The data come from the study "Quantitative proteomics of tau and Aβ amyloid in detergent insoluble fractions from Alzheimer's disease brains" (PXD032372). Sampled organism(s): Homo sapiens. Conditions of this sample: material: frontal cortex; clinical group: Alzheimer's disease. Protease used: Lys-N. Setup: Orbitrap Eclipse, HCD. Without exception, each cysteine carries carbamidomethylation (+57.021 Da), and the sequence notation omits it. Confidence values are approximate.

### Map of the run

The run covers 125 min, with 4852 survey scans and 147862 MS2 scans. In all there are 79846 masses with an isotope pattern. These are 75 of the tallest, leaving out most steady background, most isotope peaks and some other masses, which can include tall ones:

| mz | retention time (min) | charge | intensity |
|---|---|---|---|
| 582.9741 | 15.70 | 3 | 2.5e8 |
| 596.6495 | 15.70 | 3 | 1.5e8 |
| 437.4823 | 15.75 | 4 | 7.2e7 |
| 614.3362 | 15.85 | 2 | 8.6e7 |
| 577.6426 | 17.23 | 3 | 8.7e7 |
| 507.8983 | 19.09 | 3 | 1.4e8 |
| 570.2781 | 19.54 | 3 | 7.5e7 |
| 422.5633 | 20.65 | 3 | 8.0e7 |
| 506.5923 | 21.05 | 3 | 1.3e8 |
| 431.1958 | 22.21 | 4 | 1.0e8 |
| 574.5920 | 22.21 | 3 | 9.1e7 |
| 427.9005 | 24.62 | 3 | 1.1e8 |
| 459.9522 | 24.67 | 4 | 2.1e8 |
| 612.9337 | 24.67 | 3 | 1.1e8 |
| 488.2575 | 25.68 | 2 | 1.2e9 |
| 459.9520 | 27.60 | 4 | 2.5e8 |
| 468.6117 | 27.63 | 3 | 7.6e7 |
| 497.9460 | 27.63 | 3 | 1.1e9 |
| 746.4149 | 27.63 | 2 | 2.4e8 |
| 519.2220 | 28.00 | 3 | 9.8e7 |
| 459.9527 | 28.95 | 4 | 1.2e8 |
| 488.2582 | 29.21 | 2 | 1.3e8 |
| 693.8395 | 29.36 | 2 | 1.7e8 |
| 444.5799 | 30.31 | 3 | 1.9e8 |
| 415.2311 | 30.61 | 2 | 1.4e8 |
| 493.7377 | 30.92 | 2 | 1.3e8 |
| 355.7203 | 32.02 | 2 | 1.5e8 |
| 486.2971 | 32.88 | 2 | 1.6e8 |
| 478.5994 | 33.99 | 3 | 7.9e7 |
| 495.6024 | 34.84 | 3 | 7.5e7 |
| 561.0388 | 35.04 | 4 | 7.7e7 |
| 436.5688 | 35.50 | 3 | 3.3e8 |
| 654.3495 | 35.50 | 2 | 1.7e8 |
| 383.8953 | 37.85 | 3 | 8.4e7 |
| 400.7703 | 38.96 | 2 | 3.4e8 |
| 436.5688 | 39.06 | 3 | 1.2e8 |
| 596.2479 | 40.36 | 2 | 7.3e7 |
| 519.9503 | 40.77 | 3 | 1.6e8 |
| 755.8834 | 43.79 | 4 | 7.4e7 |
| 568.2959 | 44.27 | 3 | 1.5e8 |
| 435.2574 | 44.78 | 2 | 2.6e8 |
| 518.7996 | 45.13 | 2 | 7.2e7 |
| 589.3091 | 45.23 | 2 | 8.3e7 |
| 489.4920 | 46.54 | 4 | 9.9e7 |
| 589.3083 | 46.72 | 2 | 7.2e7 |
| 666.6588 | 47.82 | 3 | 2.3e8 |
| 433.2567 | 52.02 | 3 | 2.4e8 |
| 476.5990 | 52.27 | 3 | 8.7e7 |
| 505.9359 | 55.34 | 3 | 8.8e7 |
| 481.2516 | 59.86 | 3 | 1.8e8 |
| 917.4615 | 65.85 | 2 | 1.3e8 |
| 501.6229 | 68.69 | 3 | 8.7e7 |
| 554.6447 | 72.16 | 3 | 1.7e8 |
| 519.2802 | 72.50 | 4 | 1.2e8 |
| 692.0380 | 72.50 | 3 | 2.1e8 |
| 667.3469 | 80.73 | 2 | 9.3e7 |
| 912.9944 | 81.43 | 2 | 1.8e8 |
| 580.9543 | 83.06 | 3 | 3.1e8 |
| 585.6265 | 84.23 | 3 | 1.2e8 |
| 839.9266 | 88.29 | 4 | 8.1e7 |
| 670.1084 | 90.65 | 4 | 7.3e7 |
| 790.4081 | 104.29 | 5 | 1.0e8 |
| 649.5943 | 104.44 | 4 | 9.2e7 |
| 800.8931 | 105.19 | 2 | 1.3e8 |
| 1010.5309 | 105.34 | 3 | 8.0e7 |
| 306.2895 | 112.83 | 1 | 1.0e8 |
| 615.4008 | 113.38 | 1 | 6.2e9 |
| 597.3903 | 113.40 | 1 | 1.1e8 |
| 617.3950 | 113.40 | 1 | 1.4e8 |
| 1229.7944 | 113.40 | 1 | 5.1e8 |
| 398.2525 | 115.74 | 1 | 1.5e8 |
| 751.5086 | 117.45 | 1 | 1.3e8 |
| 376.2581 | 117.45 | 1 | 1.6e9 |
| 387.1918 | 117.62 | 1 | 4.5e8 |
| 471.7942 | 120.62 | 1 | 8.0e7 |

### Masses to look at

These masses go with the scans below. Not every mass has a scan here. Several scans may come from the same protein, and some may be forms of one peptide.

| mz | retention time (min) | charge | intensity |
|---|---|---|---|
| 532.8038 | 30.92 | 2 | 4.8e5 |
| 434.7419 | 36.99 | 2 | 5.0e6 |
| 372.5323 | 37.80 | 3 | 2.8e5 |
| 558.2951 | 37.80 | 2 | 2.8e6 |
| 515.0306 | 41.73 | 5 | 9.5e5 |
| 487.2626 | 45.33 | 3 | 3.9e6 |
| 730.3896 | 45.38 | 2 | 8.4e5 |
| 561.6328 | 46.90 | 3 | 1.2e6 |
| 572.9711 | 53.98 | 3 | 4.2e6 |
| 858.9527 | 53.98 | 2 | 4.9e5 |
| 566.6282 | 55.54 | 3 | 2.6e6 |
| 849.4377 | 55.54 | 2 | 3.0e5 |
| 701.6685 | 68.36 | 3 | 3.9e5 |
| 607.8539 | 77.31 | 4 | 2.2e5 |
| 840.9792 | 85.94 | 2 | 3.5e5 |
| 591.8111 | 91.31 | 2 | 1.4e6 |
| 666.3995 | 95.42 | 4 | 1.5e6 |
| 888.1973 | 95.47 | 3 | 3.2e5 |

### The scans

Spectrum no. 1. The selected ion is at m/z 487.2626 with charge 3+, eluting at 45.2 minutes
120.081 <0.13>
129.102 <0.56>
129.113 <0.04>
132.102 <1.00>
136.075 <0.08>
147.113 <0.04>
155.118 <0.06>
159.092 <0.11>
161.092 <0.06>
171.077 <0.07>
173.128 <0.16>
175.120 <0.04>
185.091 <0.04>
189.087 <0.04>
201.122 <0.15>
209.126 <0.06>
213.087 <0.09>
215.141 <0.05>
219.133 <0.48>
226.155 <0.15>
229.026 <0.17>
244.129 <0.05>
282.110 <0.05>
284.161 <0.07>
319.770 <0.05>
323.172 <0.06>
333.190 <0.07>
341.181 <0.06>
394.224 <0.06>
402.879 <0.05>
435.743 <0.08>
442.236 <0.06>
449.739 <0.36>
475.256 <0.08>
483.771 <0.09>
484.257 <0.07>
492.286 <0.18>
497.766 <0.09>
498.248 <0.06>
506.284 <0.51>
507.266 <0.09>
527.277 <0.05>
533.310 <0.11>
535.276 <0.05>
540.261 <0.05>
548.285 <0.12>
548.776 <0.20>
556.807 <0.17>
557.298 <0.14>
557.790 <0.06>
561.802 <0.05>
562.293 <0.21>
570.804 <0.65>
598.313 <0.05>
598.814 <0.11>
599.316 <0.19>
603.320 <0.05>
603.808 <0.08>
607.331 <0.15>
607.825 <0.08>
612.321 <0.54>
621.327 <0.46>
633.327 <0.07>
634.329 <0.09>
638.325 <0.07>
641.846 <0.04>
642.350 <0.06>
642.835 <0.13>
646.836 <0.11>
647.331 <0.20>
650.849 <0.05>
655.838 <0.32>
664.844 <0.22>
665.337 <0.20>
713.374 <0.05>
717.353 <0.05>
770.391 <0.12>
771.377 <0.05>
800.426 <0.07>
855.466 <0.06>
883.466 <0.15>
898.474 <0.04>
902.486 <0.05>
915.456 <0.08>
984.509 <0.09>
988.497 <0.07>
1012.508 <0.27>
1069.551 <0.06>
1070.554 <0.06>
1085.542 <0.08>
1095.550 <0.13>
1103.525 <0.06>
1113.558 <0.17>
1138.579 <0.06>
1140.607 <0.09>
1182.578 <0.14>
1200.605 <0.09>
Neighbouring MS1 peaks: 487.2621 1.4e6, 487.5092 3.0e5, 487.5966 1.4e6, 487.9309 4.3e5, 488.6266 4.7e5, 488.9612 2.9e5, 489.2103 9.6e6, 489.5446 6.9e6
Best hit: KPDSVRSQLETSL (confidence 99%)
From: Aflatoxin B1 aldehyde reductase member 2 (AKR7A2, O43488) (or a close relative)
Explained peaks: immonium R at 129.113 | y1 at 132.102 | int TS-CO at 161.092 | int TS-H2O at 171.077 | int PD-CO at 185.091 | int TS at 189.087 | y2-H2O at 201.122 | b2-NH3 at 209.126 | int PD at 213.087 | y2 at 219.133 | b2 at 226.155 | b3-H2O at 323.172 | b6-H2O++ at 333.190 | b3 at 341.181 | b8++ at 449.739 | b9-NH3++ at 497.766 | b9++ at 506.284 | b5 at 527.277 | b10-H2O++ at 561.802 | b10-NH3++ at 562.293 | b10++ at 570.804 | b11-H2O++ at 612.321 | b11++ at 621.327 | b12-H2O++ at 655.838 | b12++ at 664.844 | b8 at 898.474 | b10 at 1140.607

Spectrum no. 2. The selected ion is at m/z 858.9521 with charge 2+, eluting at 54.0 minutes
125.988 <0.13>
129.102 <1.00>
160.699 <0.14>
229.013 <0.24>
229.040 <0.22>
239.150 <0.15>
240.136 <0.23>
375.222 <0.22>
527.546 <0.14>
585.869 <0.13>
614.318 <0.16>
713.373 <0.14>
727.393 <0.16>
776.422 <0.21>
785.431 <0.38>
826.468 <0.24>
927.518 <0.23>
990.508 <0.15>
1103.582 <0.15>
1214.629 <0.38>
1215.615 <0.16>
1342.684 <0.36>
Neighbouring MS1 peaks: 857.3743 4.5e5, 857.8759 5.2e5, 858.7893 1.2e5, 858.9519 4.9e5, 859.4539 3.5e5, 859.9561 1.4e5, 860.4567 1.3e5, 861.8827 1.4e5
Best hit: KSSPVDLVTATDQKVE (confidence 90%)
From: Inositol monophosphatase 1 (IMPA1, P29218)
Explained peaks: y3 at 375.222 | b6 at 614.318 | b7 at 727.393 | b15-H2O++ at 776.422 | b15++ at 785.431 | b8 at 826.468 | b9 at 927.518 | y9 at 990.508 | y10 at 1103.582 | b12 at 1214.629 | b13 at 1342.684

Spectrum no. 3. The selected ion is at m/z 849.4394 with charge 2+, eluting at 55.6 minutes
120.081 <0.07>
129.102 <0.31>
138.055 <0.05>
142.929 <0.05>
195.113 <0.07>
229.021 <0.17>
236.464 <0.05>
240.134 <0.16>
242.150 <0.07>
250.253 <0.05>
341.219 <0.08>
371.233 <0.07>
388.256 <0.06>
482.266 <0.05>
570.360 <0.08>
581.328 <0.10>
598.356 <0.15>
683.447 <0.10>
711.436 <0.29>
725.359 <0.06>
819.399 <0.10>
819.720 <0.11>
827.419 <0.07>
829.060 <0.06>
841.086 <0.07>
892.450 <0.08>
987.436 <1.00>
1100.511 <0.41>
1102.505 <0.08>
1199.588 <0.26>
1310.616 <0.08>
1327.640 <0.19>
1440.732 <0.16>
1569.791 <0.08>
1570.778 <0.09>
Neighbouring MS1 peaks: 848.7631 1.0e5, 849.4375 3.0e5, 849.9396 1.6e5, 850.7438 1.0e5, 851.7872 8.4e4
Best hit: KEIQVIPLQRDDED (confidence 90%)
From: Inositol monophosphatase 1 (IMPA1, P29218)
Explained peaks: b2-H2O at 240.134 | int IQ at 242.150 | int IQV at 341.219 | b3 at 371.233 | b4-NH3 at 482.266 | a5 at 570.360 | b5-NH3 at 581.328 | b5 at 598.356 | a6 at 683.447 | b6 at 711.436 | int PLQRDD at 725.359 | y8 at 987.436 | y9 at 1100.511 | y10 at 1199.588 | y11-NH3 at 1310.616 | y11 at 1327.640 | y12 at 1440.732 | y13 at 1569.791

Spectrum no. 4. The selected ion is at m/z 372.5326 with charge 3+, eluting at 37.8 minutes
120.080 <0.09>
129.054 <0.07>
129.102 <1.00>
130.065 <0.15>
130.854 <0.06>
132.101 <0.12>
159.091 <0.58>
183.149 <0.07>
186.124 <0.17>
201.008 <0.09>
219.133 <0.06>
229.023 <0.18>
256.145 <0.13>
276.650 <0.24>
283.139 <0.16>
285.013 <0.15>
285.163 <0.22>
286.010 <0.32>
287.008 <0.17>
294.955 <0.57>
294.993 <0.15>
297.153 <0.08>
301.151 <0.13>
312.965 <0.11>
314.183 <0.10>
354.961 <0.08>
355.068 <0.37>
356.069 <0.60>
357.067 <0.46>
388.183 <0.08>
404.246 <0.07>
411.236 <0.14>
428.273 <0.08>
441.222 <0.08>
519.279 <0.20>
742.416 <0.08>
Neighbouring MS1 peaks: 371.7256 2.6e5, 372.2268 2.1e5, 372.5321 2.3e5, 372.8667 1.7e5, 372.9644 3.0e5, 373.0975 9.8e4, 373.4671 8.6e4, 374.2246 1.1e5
Best hit: KANPWDGKSL (confidence 99%)
From: Aflatoxin B1 aldehyde reductase member 2 (AKR7A2, O43488)
Explained peaks: y1 at 132.101 | immonium W at 159.091 | y2 at 219.133 | b3-NH3 at 297.153 | b3 at 314.183 | y4 at 404.246 | b4 at 411.236 | y5 at 519.279

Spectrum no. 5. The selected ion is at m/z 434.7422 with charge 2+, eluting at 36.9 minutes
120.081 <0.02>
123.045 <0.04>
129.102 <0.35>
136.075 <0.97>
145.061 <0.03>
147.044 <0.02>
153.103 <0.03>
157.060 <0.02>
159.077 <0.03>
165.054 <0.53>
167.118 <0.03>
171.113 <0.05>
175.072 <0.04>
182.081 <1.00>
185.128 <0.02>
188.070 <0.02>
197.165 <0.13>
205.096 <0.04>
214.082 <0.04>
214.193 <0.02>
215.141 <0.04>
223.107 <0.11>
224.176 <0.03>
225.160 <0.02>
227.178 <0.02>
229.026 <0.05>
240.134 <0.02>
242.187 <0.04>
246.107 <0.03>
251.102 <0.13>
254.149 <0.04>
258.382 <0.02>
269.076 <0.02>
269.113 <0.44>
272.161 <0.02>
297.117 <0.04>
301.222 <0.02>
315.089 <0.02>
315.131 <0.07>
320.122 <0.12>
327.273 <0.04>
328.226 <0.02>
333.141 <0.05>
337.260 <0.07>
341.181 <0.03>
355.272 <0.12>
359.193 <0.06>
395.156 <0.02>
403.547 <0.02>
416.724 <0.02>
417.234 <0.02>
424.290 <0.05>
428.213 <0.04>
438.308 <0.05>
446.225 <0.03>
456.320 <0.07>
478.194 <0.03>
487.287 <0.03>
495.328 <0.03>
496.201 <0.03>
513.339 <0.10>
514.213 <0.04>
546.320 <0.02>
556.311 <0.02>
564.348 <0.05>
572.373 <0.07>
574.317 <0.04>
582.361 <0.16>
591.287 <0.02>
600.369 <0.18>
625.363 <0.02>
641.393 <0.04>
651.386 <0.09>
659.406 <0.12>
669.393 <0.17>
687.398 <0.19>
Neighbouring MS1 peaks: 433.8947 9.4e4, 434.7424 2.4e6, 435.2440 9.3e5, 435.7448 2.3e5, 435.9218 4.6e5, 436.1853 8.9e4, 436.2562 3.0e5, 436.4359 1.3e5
Best hit: KLLTGSSY (confidence 99%)
From: CB1 cannabinoid receptor-interacting protein 1 (CNRIP1, Q96F85)
Explained peaks: immonium Y at 136.075 | int GS at 145.061 | int SS-H2O at 157.060 | int TG at 159.077 | int SS at 175.072 | y1 at 182.081 | a2 at 214.193 | b2-H2O at 224.176 | b2-NH3 at 225.160 | b2 at 242.187 | int TGS at 246.107 | y2-H2O at 251.102 | int LTG-H2O at 254.149 | y2 at 269.113 | int LTG at 272.161 | a3 at 327.273 | int TGSS at 333.141 | b3-H2O at 337.260 | b3 at 355.272 | int LTGS at 359.193 | y4-H2O at 395.156 | b4-H2O at 438.308 | b4 at 456.320 | b5-H2O at 495.328 | y5-H2O at 496.201 | b5 at 513.339 | y5 at 514.213 | a6 at 572.373 | b6-H2O at 582.361 | b6 at 600.369 | a7 at 659.406 | b7-H2O at 669.393 | b7 at 687.398

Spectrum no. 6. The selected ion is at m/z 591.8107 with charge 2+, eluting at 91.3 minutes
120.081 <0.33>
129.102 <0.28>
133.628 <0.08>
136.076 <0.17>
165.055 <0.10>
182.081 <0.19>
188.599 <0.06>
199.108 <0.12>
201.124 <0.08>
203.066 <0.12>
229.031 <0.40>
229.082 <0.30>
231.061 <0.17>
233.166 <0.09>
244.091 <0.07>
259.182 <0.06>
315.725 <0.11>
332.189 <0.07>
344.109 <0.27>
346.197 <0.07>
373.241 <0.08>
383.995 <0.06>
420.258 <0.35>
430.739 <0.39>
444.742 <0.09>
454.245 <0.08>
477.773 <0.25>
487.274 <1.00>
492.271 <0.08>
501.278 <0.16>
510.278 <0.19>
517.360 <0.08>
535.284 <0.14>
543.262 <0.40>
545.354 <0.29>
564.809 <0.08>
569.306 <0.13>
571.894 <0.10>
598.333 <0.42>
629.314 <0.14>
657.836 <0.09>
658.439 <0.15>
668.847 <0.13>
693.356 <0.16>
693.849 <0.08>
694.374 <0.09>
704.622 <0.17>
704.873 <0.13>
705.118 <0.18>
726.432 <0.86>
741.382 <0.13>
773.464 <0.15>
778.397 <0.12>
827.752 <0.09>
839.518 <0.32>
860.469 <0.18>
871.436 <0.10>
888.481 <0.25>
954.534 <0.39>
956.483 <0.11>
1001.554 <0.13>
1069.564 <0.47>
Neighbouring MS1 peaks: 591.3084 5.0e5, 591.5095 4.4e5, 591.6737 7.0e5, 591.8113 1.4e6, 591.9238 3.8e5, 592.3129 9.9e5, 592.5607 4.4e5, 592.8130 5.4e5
Best hit: (+42.01)-ADDLKRFLY (confidence 99%)
From: Ragulator complex protein LAMTOR3 (LAMTOR3, Q9UHA4)
Explained peaks: immonium F at 120.081 | immonium Y at 136.076 | y1 at 182.081 | int DD-CO at 203.066 | b2 at 229.082 | int DD at 231.061 | b3 at 344.109 | y6++ at 420.258 | y7++ at 477.773 | b8-H2O++ at 492.271 | b8++ at 501.278 | y8++ at 535.284 | int LKRF at 545.354 | y4 at 598.333 | y5 at 726.432 | b6 at 741.382 | y6 at 839.518 | b7-NH3 at 871.436 | y7 at 954.534 | b8 at 1001.554 | y8 at 1069.564

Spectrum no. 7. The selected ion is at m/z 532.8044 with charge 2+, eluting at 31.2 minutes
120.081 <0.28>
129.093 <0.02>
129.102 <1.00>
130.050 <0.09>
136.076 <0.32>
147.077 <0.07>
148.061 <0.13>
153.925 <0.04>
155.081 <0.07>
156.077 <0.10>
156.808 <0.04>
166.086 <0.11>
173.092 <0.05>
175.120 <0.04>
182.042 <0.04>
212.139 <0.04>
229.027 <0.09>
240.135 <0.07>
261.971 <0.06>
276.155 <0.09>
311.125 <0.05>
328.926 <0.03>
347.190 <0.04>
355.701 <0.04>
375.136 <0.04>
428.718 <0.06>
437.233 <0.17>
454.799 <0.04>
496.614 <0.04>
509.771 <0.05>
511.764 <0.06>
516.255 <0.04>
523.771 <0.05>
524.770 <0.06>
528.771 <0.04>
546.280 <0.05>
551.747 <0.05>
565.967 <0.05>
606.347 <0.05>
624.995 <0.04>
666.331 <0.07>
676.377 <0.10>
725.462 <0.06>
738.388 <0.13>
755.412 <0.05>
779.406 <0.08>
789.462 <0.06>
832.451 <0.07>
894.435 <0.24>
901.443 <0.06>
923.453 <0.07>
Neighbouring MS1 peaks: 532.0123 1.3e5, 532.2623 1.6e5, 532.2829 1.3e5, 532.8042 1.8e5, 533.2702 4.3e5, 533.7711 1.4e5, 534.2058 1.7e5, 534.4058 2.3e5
Best hit: KM(+15.99)LISSIKE (confidence 90%)
From: Inositol monophosphatase 1 (IMPA1, P29218)
Explained peaks: y1-H2O at 130.050 | y1 at 148.061 | b2-CH4SO at 212.139 | y2 at 276.155 | y5-NH3 at 546.280 | b6 at 676.377 | b7 at 789.462

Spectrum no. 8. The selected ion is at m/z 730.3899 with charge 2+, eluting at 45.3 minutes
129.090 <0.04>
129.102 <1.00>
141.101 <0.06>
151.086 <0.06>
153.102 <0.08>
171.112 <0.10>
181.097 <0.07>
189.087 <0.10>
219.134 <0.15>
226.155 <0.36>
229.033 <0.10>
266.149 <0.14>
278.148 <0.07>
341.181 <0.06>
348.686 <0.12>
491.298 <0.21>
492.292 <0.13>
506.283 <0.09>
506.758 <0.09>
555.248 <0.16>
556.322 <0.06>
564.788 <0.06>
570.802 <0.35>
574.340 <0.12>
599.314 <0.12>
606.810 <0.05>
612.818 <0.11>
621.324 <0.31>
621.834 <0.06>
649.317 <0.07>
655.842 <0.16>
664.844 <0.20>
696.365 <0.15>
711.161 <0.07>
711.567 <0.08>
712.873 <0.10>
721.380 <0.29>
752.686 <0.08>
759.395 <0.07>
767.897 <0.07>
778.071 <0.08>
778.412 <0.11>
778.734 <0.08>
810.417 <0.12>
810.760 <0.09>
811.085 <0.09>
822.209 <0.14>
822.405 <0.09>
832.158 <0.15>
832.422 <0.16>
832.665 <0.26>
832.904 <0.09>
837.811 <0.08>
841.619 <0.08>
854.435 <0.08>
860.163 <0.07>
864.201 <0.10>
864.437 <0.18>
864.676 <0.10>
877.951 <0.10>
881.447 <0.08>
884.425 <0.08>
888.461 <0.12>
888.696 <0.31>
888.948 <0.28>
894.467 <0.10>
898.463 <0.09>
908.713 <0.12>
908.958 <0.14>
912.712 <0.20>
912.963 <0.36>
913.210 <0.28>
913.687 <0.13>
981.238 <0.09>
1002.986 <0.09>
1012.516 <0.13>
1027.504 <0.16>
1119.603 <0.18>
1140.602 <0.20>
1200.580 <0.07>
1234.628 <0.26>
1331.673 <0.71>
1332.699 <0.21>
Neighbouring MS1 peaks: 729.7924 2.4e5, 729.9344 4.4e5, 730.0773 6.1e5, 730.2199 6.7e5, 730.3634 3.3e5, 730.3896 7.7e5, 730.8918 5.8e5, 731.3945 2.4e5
The same neutral mass as scan 1, in a different charge state and at about the same time. The peaks in common include scan 1's b3, b8, b9++, b10, b10++, b11++, b12++ and y2.
Best hit: KPDSVRSQLETSL (confidence 99%)
From: Aflatoxin B1 aldehyde reductase member 2 (AKR7A2, O43488) (or a close relative)
Explained peaks: y2 at 219.134 | b2 at 226.155 | b3 at 341.181 | b9++ at 506.283 | b10++ at 570.802 | b11-NH3++ at 612.818 | b11++ at 621.324 | b12-H2O++ at 655.842 | b12++ at 664.844 | parent-H2O++ at 721.380 | y7-H2O at 759.395 | b8-NH3 at 881.447 | b8 at 898.463 | y10 at 1119.603 | b10 at 1140.602 | y11 at 1234.628 | y12 at 1331.673

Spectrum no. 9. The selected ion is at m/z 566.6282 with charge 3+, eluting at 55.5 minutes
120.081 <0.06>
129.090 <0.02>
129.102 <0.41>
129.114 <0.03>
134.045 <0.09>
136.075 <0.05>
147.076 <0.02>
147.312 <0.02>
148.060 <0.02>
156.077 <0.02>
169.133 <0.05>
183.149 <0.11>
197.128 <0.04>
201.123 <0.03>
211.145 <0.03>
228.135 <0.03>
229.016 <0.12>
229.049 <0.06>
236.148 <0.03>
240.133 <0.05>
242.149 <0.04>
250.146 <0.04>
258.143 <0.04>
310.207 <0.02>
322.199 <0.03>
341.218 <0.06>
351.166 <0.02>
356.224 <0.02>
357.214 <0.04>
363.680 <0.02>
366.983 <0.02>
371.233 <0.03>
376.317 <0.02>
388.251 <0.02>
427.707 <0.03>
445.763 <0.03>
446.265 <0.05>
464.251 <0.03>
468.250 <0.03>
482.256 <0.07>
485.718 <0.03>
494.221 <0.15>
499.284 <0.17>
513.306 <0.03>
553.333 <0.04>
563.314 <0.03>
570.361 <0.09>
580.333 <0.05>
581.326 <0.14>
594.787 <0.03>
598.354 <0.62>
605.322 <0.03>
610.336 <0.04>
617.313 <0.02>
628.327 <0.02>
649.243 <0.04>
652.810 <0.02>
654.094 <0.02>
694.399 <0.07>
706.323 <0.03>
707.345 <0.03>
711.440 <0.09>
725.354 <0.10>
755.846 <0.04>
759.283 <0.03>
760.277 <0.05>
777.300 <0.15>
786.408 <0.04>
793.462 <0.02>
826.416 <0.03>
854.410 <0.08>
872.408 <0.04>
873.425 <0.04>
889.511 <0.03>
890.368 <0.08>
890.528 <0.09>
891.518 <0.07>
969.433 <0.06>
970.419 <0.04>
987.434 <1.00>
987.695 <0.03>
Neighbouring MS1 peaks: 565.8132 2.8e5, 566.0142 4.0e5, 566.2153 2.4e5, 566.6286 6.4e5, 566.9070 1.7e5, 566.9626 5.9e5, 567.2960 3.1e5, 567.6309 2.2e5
The same neutral mass as scan 3, in a different charge state and at about the same time. Shared peaks include scan 3's b3, b5, b6 and y8.
Best hit: KEIQVIPLQRDDED (confidence 99%)
From: Inositol monophosphatase 1 (IMPA1, P29218)
Explained peaks: immonium R at 129.114 | y1 at 134.045 | int IP-CO at 183.149 | int IP at 211.145 | int QV at 228.135 | b2-H2O at 240.133 | int IQ at 242.149 | b4++ at 250.146 | b2 at 258.143 | int IQV at 341.218 | b6++ at 356.224 | b3 at 371.233 | b4-NH3 at 482.256 | y8++ at 494.221 | b4 at 499.284 | a5 at 570.361 | b5-NH3 at 581.326 | b5 at 598.354 | y5 at 649.243 | b6 at 711.440 | int PLQRDD at 725.354 | y6-H2O at 759.283 | y6-NH3 at 760.277 | y6 at 777.300 | y7 at 890.368 | y8-H2O at 969.433 | y8-NH3 at 970.419 | y8 at 987.434

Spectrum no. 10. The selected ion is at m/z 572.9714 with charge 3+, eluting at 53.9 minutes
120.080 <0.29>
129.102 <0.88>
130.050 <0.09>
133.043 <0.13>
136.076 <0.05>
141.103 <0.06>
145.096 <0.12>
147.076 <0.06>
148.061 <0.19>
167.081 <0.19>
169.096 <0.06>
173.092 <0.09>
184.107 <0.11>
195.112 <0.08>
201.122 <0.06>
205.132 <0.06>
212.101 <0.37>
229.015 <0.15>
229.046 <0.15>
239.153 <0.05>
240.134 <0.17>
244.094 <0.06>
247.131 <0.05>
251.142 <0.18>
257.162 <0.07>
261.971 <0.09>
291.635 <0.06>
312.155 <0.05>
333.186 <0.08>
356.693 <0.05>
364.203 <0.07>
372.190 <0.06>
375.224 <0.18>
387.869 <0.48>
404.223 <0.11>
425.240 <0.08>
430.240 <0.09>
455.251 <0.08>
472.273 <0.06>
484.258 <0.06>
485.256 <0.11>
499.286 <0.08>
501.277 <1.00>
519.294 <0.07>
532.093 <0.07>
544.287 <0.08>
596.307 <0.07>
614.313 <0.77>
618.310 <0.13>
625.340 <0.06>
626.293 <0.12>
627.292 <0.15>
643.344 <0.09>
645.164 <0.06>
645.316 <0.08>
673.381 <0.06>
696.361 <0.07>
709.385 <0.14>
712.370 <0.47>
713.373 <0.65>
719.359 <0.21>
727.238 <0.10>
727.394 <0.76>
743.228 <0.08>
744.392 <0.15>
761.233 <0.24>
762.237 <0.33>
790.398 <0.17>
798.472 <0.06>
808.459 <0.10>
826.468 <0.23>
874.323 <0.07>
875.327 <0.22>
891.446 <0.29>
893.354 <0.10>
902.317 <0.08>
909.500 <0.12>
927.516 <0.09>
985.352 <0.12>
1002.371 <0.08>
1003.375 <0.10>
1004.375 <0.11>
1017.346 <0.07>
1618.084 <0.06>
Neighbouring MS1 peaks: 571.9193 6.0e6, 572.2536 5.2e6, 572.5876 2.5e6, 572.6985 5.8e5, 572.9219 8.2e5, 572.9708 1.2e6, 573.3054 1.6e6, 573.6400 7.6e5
Same neutral mass as scan 2, at another charge and at about the same time. Recurring here: that scan's b6, b7, b8, b9 and y3.
Best hit: KSSPVDLVTATDQKVE (confidence 99%)
From: Inositol monophosphatase 1 (IMPA1, P29218)
Explained peaks: y1-H2O at 130.050 | y1 at 148.061 | y2 at 247.131 | int PVD at 312.155 | b7++ at 364.203 | int DQK at 372.190 | y3 at 375.224 | int PVDL at 425.240 | b9-H2O++ at 455.251 | b5 at 499.286 | b6-H2O at 596.307 | b6 at 614.313 | y5 at 618.310 | b7-H2O at 709.385 | y6 at 719.359 | b7 at 727.394 | y7 at 790.398 | a8 at 798.472 | b8-H2O at 808.459 | b8 at 826.468 | y8 at 891.446 | b9-H2O at 909.500 | b9 at 927.516

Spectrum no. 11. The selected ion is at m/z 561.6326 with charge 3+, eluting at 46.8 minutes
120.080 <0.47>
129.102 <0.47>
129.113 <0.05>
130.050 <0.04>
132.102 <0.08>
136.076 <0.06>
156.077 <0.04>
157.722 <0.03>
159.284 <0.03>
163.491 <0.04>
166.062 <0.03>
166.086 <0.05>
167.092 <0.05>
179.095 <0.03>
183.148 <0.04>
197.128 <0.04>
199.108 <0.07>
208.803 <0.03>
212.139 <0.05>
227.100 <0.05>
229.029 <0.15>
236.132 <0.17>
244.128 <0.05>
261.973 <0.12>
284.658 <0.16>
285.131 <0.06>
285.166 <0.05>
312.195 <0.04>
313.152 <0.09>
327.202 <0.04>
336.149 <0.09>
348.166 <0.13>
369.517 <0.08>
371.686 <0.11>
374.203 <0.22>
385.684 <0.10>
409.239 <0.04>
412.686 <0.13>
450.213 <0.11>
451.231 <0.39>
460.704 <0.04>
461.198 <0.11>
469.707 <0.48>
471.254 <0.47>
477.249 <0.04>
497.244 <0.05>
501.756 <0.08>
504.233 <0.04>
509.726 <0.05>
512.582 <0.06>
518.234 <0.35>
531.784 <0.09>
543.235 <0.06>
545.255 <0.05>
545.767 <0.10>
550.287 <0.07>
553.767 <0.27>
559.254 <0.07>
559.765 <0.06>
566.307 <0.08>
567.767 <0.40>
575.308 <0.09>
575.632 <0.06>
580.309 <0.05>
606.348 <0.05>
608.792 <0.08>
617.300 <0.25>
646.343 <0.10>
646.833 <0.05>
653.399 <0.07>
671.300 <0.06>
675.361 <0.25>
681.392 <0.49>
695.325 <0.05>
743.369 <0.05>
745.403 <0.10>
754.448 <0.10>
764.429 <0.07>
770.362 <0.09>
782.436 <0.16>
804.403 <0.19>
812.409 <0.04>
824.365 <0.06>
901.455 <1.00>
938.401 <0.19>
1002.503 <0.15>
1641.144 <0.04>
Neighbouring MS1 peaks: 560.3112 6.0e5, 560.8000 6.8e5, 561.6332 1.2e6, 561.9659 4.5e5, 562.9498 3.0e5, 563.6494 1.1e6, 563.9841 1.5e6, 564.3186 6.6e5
Best hit: KSSAPPITPECRQVL (confidence 99%)
From: Secretogranin-1 (CHGB, P05060)
Explained peaks: immonium R at 129.113 | y1 at 132.102 | b4-NH3++ at 179.095 | b2-NH3 at 199.108 | b5++ at 236.132 | b6++ at 284.658 | b4 at 374.203 | y7++ at 451.231 | b5 at 471.254 | y8++ at 501.756 | int PECR at 543.235 | y11-H2O++ at 646.343 | y11-NH3++ at 646.833 | a7 at 653.399 | y5 at 675.361 | b7 at 681.392 | a8 at 754.448 | b8-H2O at 764.429 | int PECRQV at 770.362 | b8 at 782.436 | y6 at 804.403 | y7 at 901.455 | y8 at 1002.503

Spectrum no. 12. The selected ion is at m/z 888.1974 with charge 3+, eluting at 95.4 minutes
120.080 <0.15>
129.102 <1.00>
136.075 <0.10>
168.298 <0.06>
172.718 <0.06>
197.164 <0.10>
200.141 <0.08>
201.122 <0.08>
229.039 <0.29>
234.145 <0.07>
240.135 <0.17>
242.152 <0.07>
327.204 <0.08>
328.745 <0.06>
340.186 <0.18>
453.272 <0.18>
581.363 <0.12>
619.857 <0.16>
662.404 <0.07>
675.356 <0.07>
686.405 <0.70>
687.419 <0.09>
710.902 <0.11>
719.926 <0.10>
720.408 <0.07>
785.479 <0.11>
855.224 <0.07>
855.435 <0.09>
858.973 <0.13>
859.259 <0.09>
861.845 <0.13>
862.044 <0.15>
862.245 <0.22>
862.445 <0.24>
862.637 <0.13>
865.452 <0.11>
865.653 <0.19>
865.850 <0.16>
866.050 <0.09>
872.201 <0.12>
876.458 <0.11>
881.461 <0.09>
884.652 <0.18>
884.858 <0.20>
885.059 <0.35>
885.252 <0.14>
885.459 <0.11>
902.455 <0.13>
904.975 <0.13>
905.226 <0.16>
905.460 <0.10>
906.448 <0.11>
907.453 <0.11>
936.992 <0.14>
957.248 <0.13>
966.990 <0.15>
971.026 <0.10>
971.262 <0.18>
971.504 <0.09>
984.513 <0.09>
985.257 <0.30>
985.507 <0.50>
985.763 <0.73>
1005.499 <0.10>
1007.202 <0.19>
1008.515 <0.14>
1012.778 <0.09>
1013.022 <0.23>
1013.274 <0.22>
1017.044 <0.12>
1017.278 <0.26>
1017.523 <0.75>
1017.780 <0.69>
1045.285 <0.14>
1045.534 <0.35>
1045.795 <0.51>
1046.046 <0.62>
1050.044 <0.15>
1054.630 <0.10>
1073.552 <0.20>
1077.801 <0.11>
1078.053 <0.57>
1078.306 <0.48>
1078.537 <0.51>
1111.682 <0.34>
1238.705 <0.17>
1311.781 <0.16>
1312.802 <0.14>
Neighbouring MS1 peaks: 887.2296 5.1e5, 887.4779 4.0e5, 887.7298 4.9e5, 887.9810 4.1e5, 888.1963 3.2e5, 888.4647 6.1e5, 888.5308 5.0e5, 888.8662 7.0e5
Best hit: KIKPSTLQVENISIGGVLVPLELKS (confidence 90%)
From: CB1 cannabinoid receptor-interacting protein 1 (CNRIP1, Q96F85)
Explained peaks: y2 at 234.145 | b11++ at 619.857 | y6 at 686.405 | b13-H2O++ at 710.902 | b13++ at 719.926 | y7 at 785.479 | y10 at 1054.630 | y11 at 1111.682 | b11 at 1238.705 | y13 at 1311.781

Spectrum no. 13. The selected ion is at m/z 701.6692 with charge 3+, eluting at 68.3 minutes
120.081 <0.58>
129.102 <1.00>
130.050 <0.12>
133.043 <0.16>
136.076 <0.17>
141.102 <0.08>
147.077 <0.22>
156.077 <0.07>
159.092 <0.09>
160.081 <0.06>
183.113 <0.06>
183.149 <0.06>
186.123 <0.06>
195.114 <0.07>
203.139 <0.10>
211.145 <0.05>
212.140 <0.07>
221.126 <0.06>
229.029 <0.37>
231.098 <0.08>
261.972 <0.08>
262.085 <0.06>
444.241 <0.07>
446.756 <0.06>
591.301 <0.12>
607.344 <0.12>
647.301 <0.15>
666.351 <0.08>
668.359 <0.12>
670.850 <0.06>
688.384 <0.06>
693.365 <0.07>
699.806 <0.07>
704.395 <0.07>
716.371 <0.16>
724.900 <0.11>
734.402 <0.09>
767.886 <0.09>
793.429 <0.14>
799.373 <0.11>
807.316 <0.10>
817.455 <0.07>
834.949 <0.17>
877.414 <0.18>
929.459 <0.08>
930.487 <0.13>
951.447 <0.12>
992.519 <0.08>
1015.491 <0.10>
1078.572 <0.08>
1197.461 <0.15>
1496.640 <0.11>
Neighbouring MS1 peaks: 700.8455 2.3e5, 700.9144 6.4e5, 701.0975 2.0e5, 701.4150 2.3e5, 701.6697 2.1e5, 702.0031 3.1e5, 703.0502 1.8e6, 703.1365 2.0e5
Best hit: KSSDASACSSSEISVKEFLA (confidence 90%)
From: Isoform 5 of cAMP-dependent protein kinase catalytic subunit beta (PRKACB, P22694-5)
Explained peaks: immonium F at 120.081 | immonium C(cam) at 133.043 | y2 at 203.139 | int SVKE at 444.241 | y5 at 607.344 | b7 at 647.301 | y15-NH3++ at 799.373 | b8 at 807.316 | b17++ at 877.414 | b12 at 1197.461 | b15 at 1496.640

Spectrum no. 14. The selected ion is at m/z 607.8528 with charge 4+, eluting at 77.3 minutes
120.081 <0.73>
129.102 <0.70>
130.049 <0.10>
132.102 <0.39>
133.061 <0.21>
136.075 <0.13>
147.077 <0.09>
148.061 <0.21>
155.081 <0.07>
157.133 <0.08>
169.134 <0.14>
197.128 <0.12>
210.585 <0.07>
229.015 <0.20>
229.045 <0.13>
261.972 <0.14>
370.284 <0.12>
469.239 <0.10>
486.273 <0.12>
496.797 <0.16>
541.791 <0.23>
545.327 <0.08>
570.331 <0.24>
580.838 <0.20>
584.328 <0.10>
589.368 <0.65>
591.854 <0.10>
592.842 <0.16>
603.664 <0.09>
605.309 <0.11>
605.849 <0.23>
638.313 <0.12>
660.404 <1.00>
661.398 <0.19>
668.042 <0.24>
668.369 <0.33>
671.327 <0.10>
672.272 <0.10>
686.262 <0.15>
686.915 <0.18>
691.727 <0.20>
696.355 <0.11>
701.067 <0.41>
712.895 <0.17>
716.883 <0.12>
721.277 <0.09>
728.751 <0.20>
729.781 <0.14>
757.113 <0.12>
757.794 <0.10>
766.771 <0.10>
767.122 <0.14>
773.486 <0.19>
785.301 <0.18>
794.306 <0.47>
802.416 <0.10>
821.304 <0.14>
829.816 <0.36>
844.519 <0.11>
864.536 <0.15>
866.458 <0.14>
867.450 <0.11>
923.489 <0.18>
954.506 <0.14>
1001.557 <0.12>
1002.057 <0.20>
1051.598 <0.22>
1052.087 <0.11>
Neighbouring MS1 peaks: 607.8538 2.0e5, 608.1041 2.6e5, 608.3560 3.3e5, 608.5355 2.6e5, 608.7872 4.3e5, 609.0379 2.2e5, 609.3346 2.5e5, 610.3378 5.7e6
Best hit: KKLPSVEGLHAIVVSDRDGVPVI (confidence 90%)
From: Ragulator complex protein LAMTOR3 (LAMTOR3, Q9UHA4)
Explained peaks: b2++ at 129.102 | y1 at 132.102 | b3 at 370.284 | b10++ at 545.327 | b11++ at 580.838 | b19+++ at 668.042 | b13++ at 686.915 | b20+++ at 701.067 | b19++ at 1001.557 | b19++ 13C at 1002.057

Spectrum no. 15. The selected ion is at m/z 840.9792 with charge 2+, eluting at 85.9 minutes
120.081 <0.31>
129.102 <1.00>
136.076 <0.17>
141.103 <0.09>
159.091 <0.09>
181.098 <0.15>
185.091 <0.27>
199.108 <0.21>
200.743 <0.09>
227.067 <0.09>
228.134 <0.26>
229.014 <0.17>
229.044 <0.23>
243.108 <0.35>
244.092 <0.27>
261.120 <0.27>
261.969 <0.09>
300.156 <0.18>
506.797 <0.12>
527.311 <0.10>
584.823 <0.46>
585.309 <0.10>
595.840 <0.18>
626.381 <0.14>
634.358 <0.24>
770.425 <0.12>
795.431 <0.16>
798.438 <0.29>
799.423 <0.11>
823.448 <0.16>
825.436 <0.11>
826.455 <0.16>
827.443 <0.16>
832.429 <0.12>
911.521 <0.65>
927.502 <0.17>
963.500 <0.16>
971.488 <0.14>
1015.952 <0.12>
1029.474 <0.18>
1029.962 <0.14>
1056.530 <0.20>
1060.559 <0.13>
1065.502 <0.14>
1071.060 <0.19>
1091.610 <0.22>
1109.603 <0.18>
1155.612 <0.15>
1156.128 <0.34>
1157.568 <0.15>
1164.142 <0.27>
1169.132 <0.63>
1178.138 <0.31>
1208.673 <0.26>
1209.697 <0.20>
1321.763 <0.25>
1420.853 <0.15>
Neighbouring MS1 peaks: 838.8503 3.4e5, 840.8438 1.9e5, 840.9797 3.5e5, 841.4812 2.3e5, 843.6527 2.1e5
Best hit: KVVAEVGDIPTVLVQN (confidence 99%)
From: Ras-related protein Rab-23 (RAB23, Q9ULC3)
Explained peaks: y2-H2O at 243.108 | y2-NH3 at 244.092 | y2 at 261.120 | b5 at 527.311 | b12-H2O++ at 595.840 | b6 at 626.381 | y7 at 770.425 | b8 at 798.438 | b9 at 911.521 | b11-H2O at 1091.610 | b11 at 1109.603 | b12 at 1208.673 | b13 at 1321.763 | b14 at 1420.853

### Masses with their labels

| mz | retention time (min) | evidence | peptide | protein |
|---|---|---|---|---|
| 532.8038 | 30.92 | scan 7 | KM(+15.99)LISSIKE | IMPA1 |
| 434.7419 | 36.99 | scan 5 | KLLTGSSY | CNRIP1 |
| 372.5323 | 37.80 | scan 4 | KANPWDGKSL | AKR7A2 |
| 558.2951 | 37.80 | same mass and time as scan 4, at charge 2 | KANPWDGKSL | AKR7A2 |
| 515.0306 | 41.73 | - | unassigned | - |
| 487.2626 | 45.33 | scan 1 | KPDSVRSQLETSL | AKR7A2 (or a close relative) |
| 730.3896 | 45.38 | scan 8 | KPDSVRSQLETSL | AKR7A2 (or a close relative) |
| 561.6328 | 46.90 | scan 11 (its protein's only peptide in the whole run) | KSSAPPITPECRQVL | CHGB (rests on one peptide) |
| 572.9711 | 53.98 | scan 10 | KSSPVDLVTATDQKVE | IMPA1 |
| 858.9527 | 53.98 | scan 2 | KSSPVDLVTATDQKVE | IMPA1 |
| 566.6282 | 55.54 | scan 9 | KEIQVIPLQRDDED | IMPA1 |
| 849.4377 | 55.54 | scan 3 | KEIQVIPLQRDDED | IMPA1 |
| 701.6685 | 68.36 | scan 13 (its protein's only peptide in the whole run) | KSSDASACSSSEISVKEFLA | PRKACB (rests on one peptide) |
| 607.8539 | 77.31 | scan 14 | KKLPSVEGLHAIVVSDRDGVPVI | LAMTOR3 |
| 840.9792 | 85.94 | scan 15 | KVVAEVGDIPTVLVQN | RAB23 |
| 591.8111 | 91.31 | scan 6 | (+42.01)-ADDLKRFLY | LAMTOR3 |
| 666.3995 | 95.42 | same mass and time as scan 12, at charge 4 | KIKPSTLQVENISIGGVLVPLELKS | CNRIP1 |
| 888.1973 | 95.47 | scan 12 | KIKPSTLQVENISIGGVLVPLELKS | CNRIP1 |

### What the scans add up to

- Scans 1, 4 and 8: 2 peptides of Aflatoxin B1 aldehyde reductase member 2 (AKR7A2, O43488). These scans cover residues 105-127 of its 359 residues. 1 of the peptides could also come from a close relative.
- Scans 2, 3, 7, 9 and 10: 3 peptides of Inositol monophosphatase 1 (IMPA1, P29218). These scans cover residues 36-60 and 264-277 of its 277 residues.
- Scans 5 and 12: 2 peptides of CB1 cannabinoid receptor-interacting protein 1 (CNRIP1, Q96F85). These scans cover residues 39-46 and 51-75 of its 164 residues.
- Scans 6 and 14: 2 peptides of Ragulator complex protein LAMTOR3 (LAMTOR3, Q9UHA4). These scans cover residues 2-33 of its 124 residues.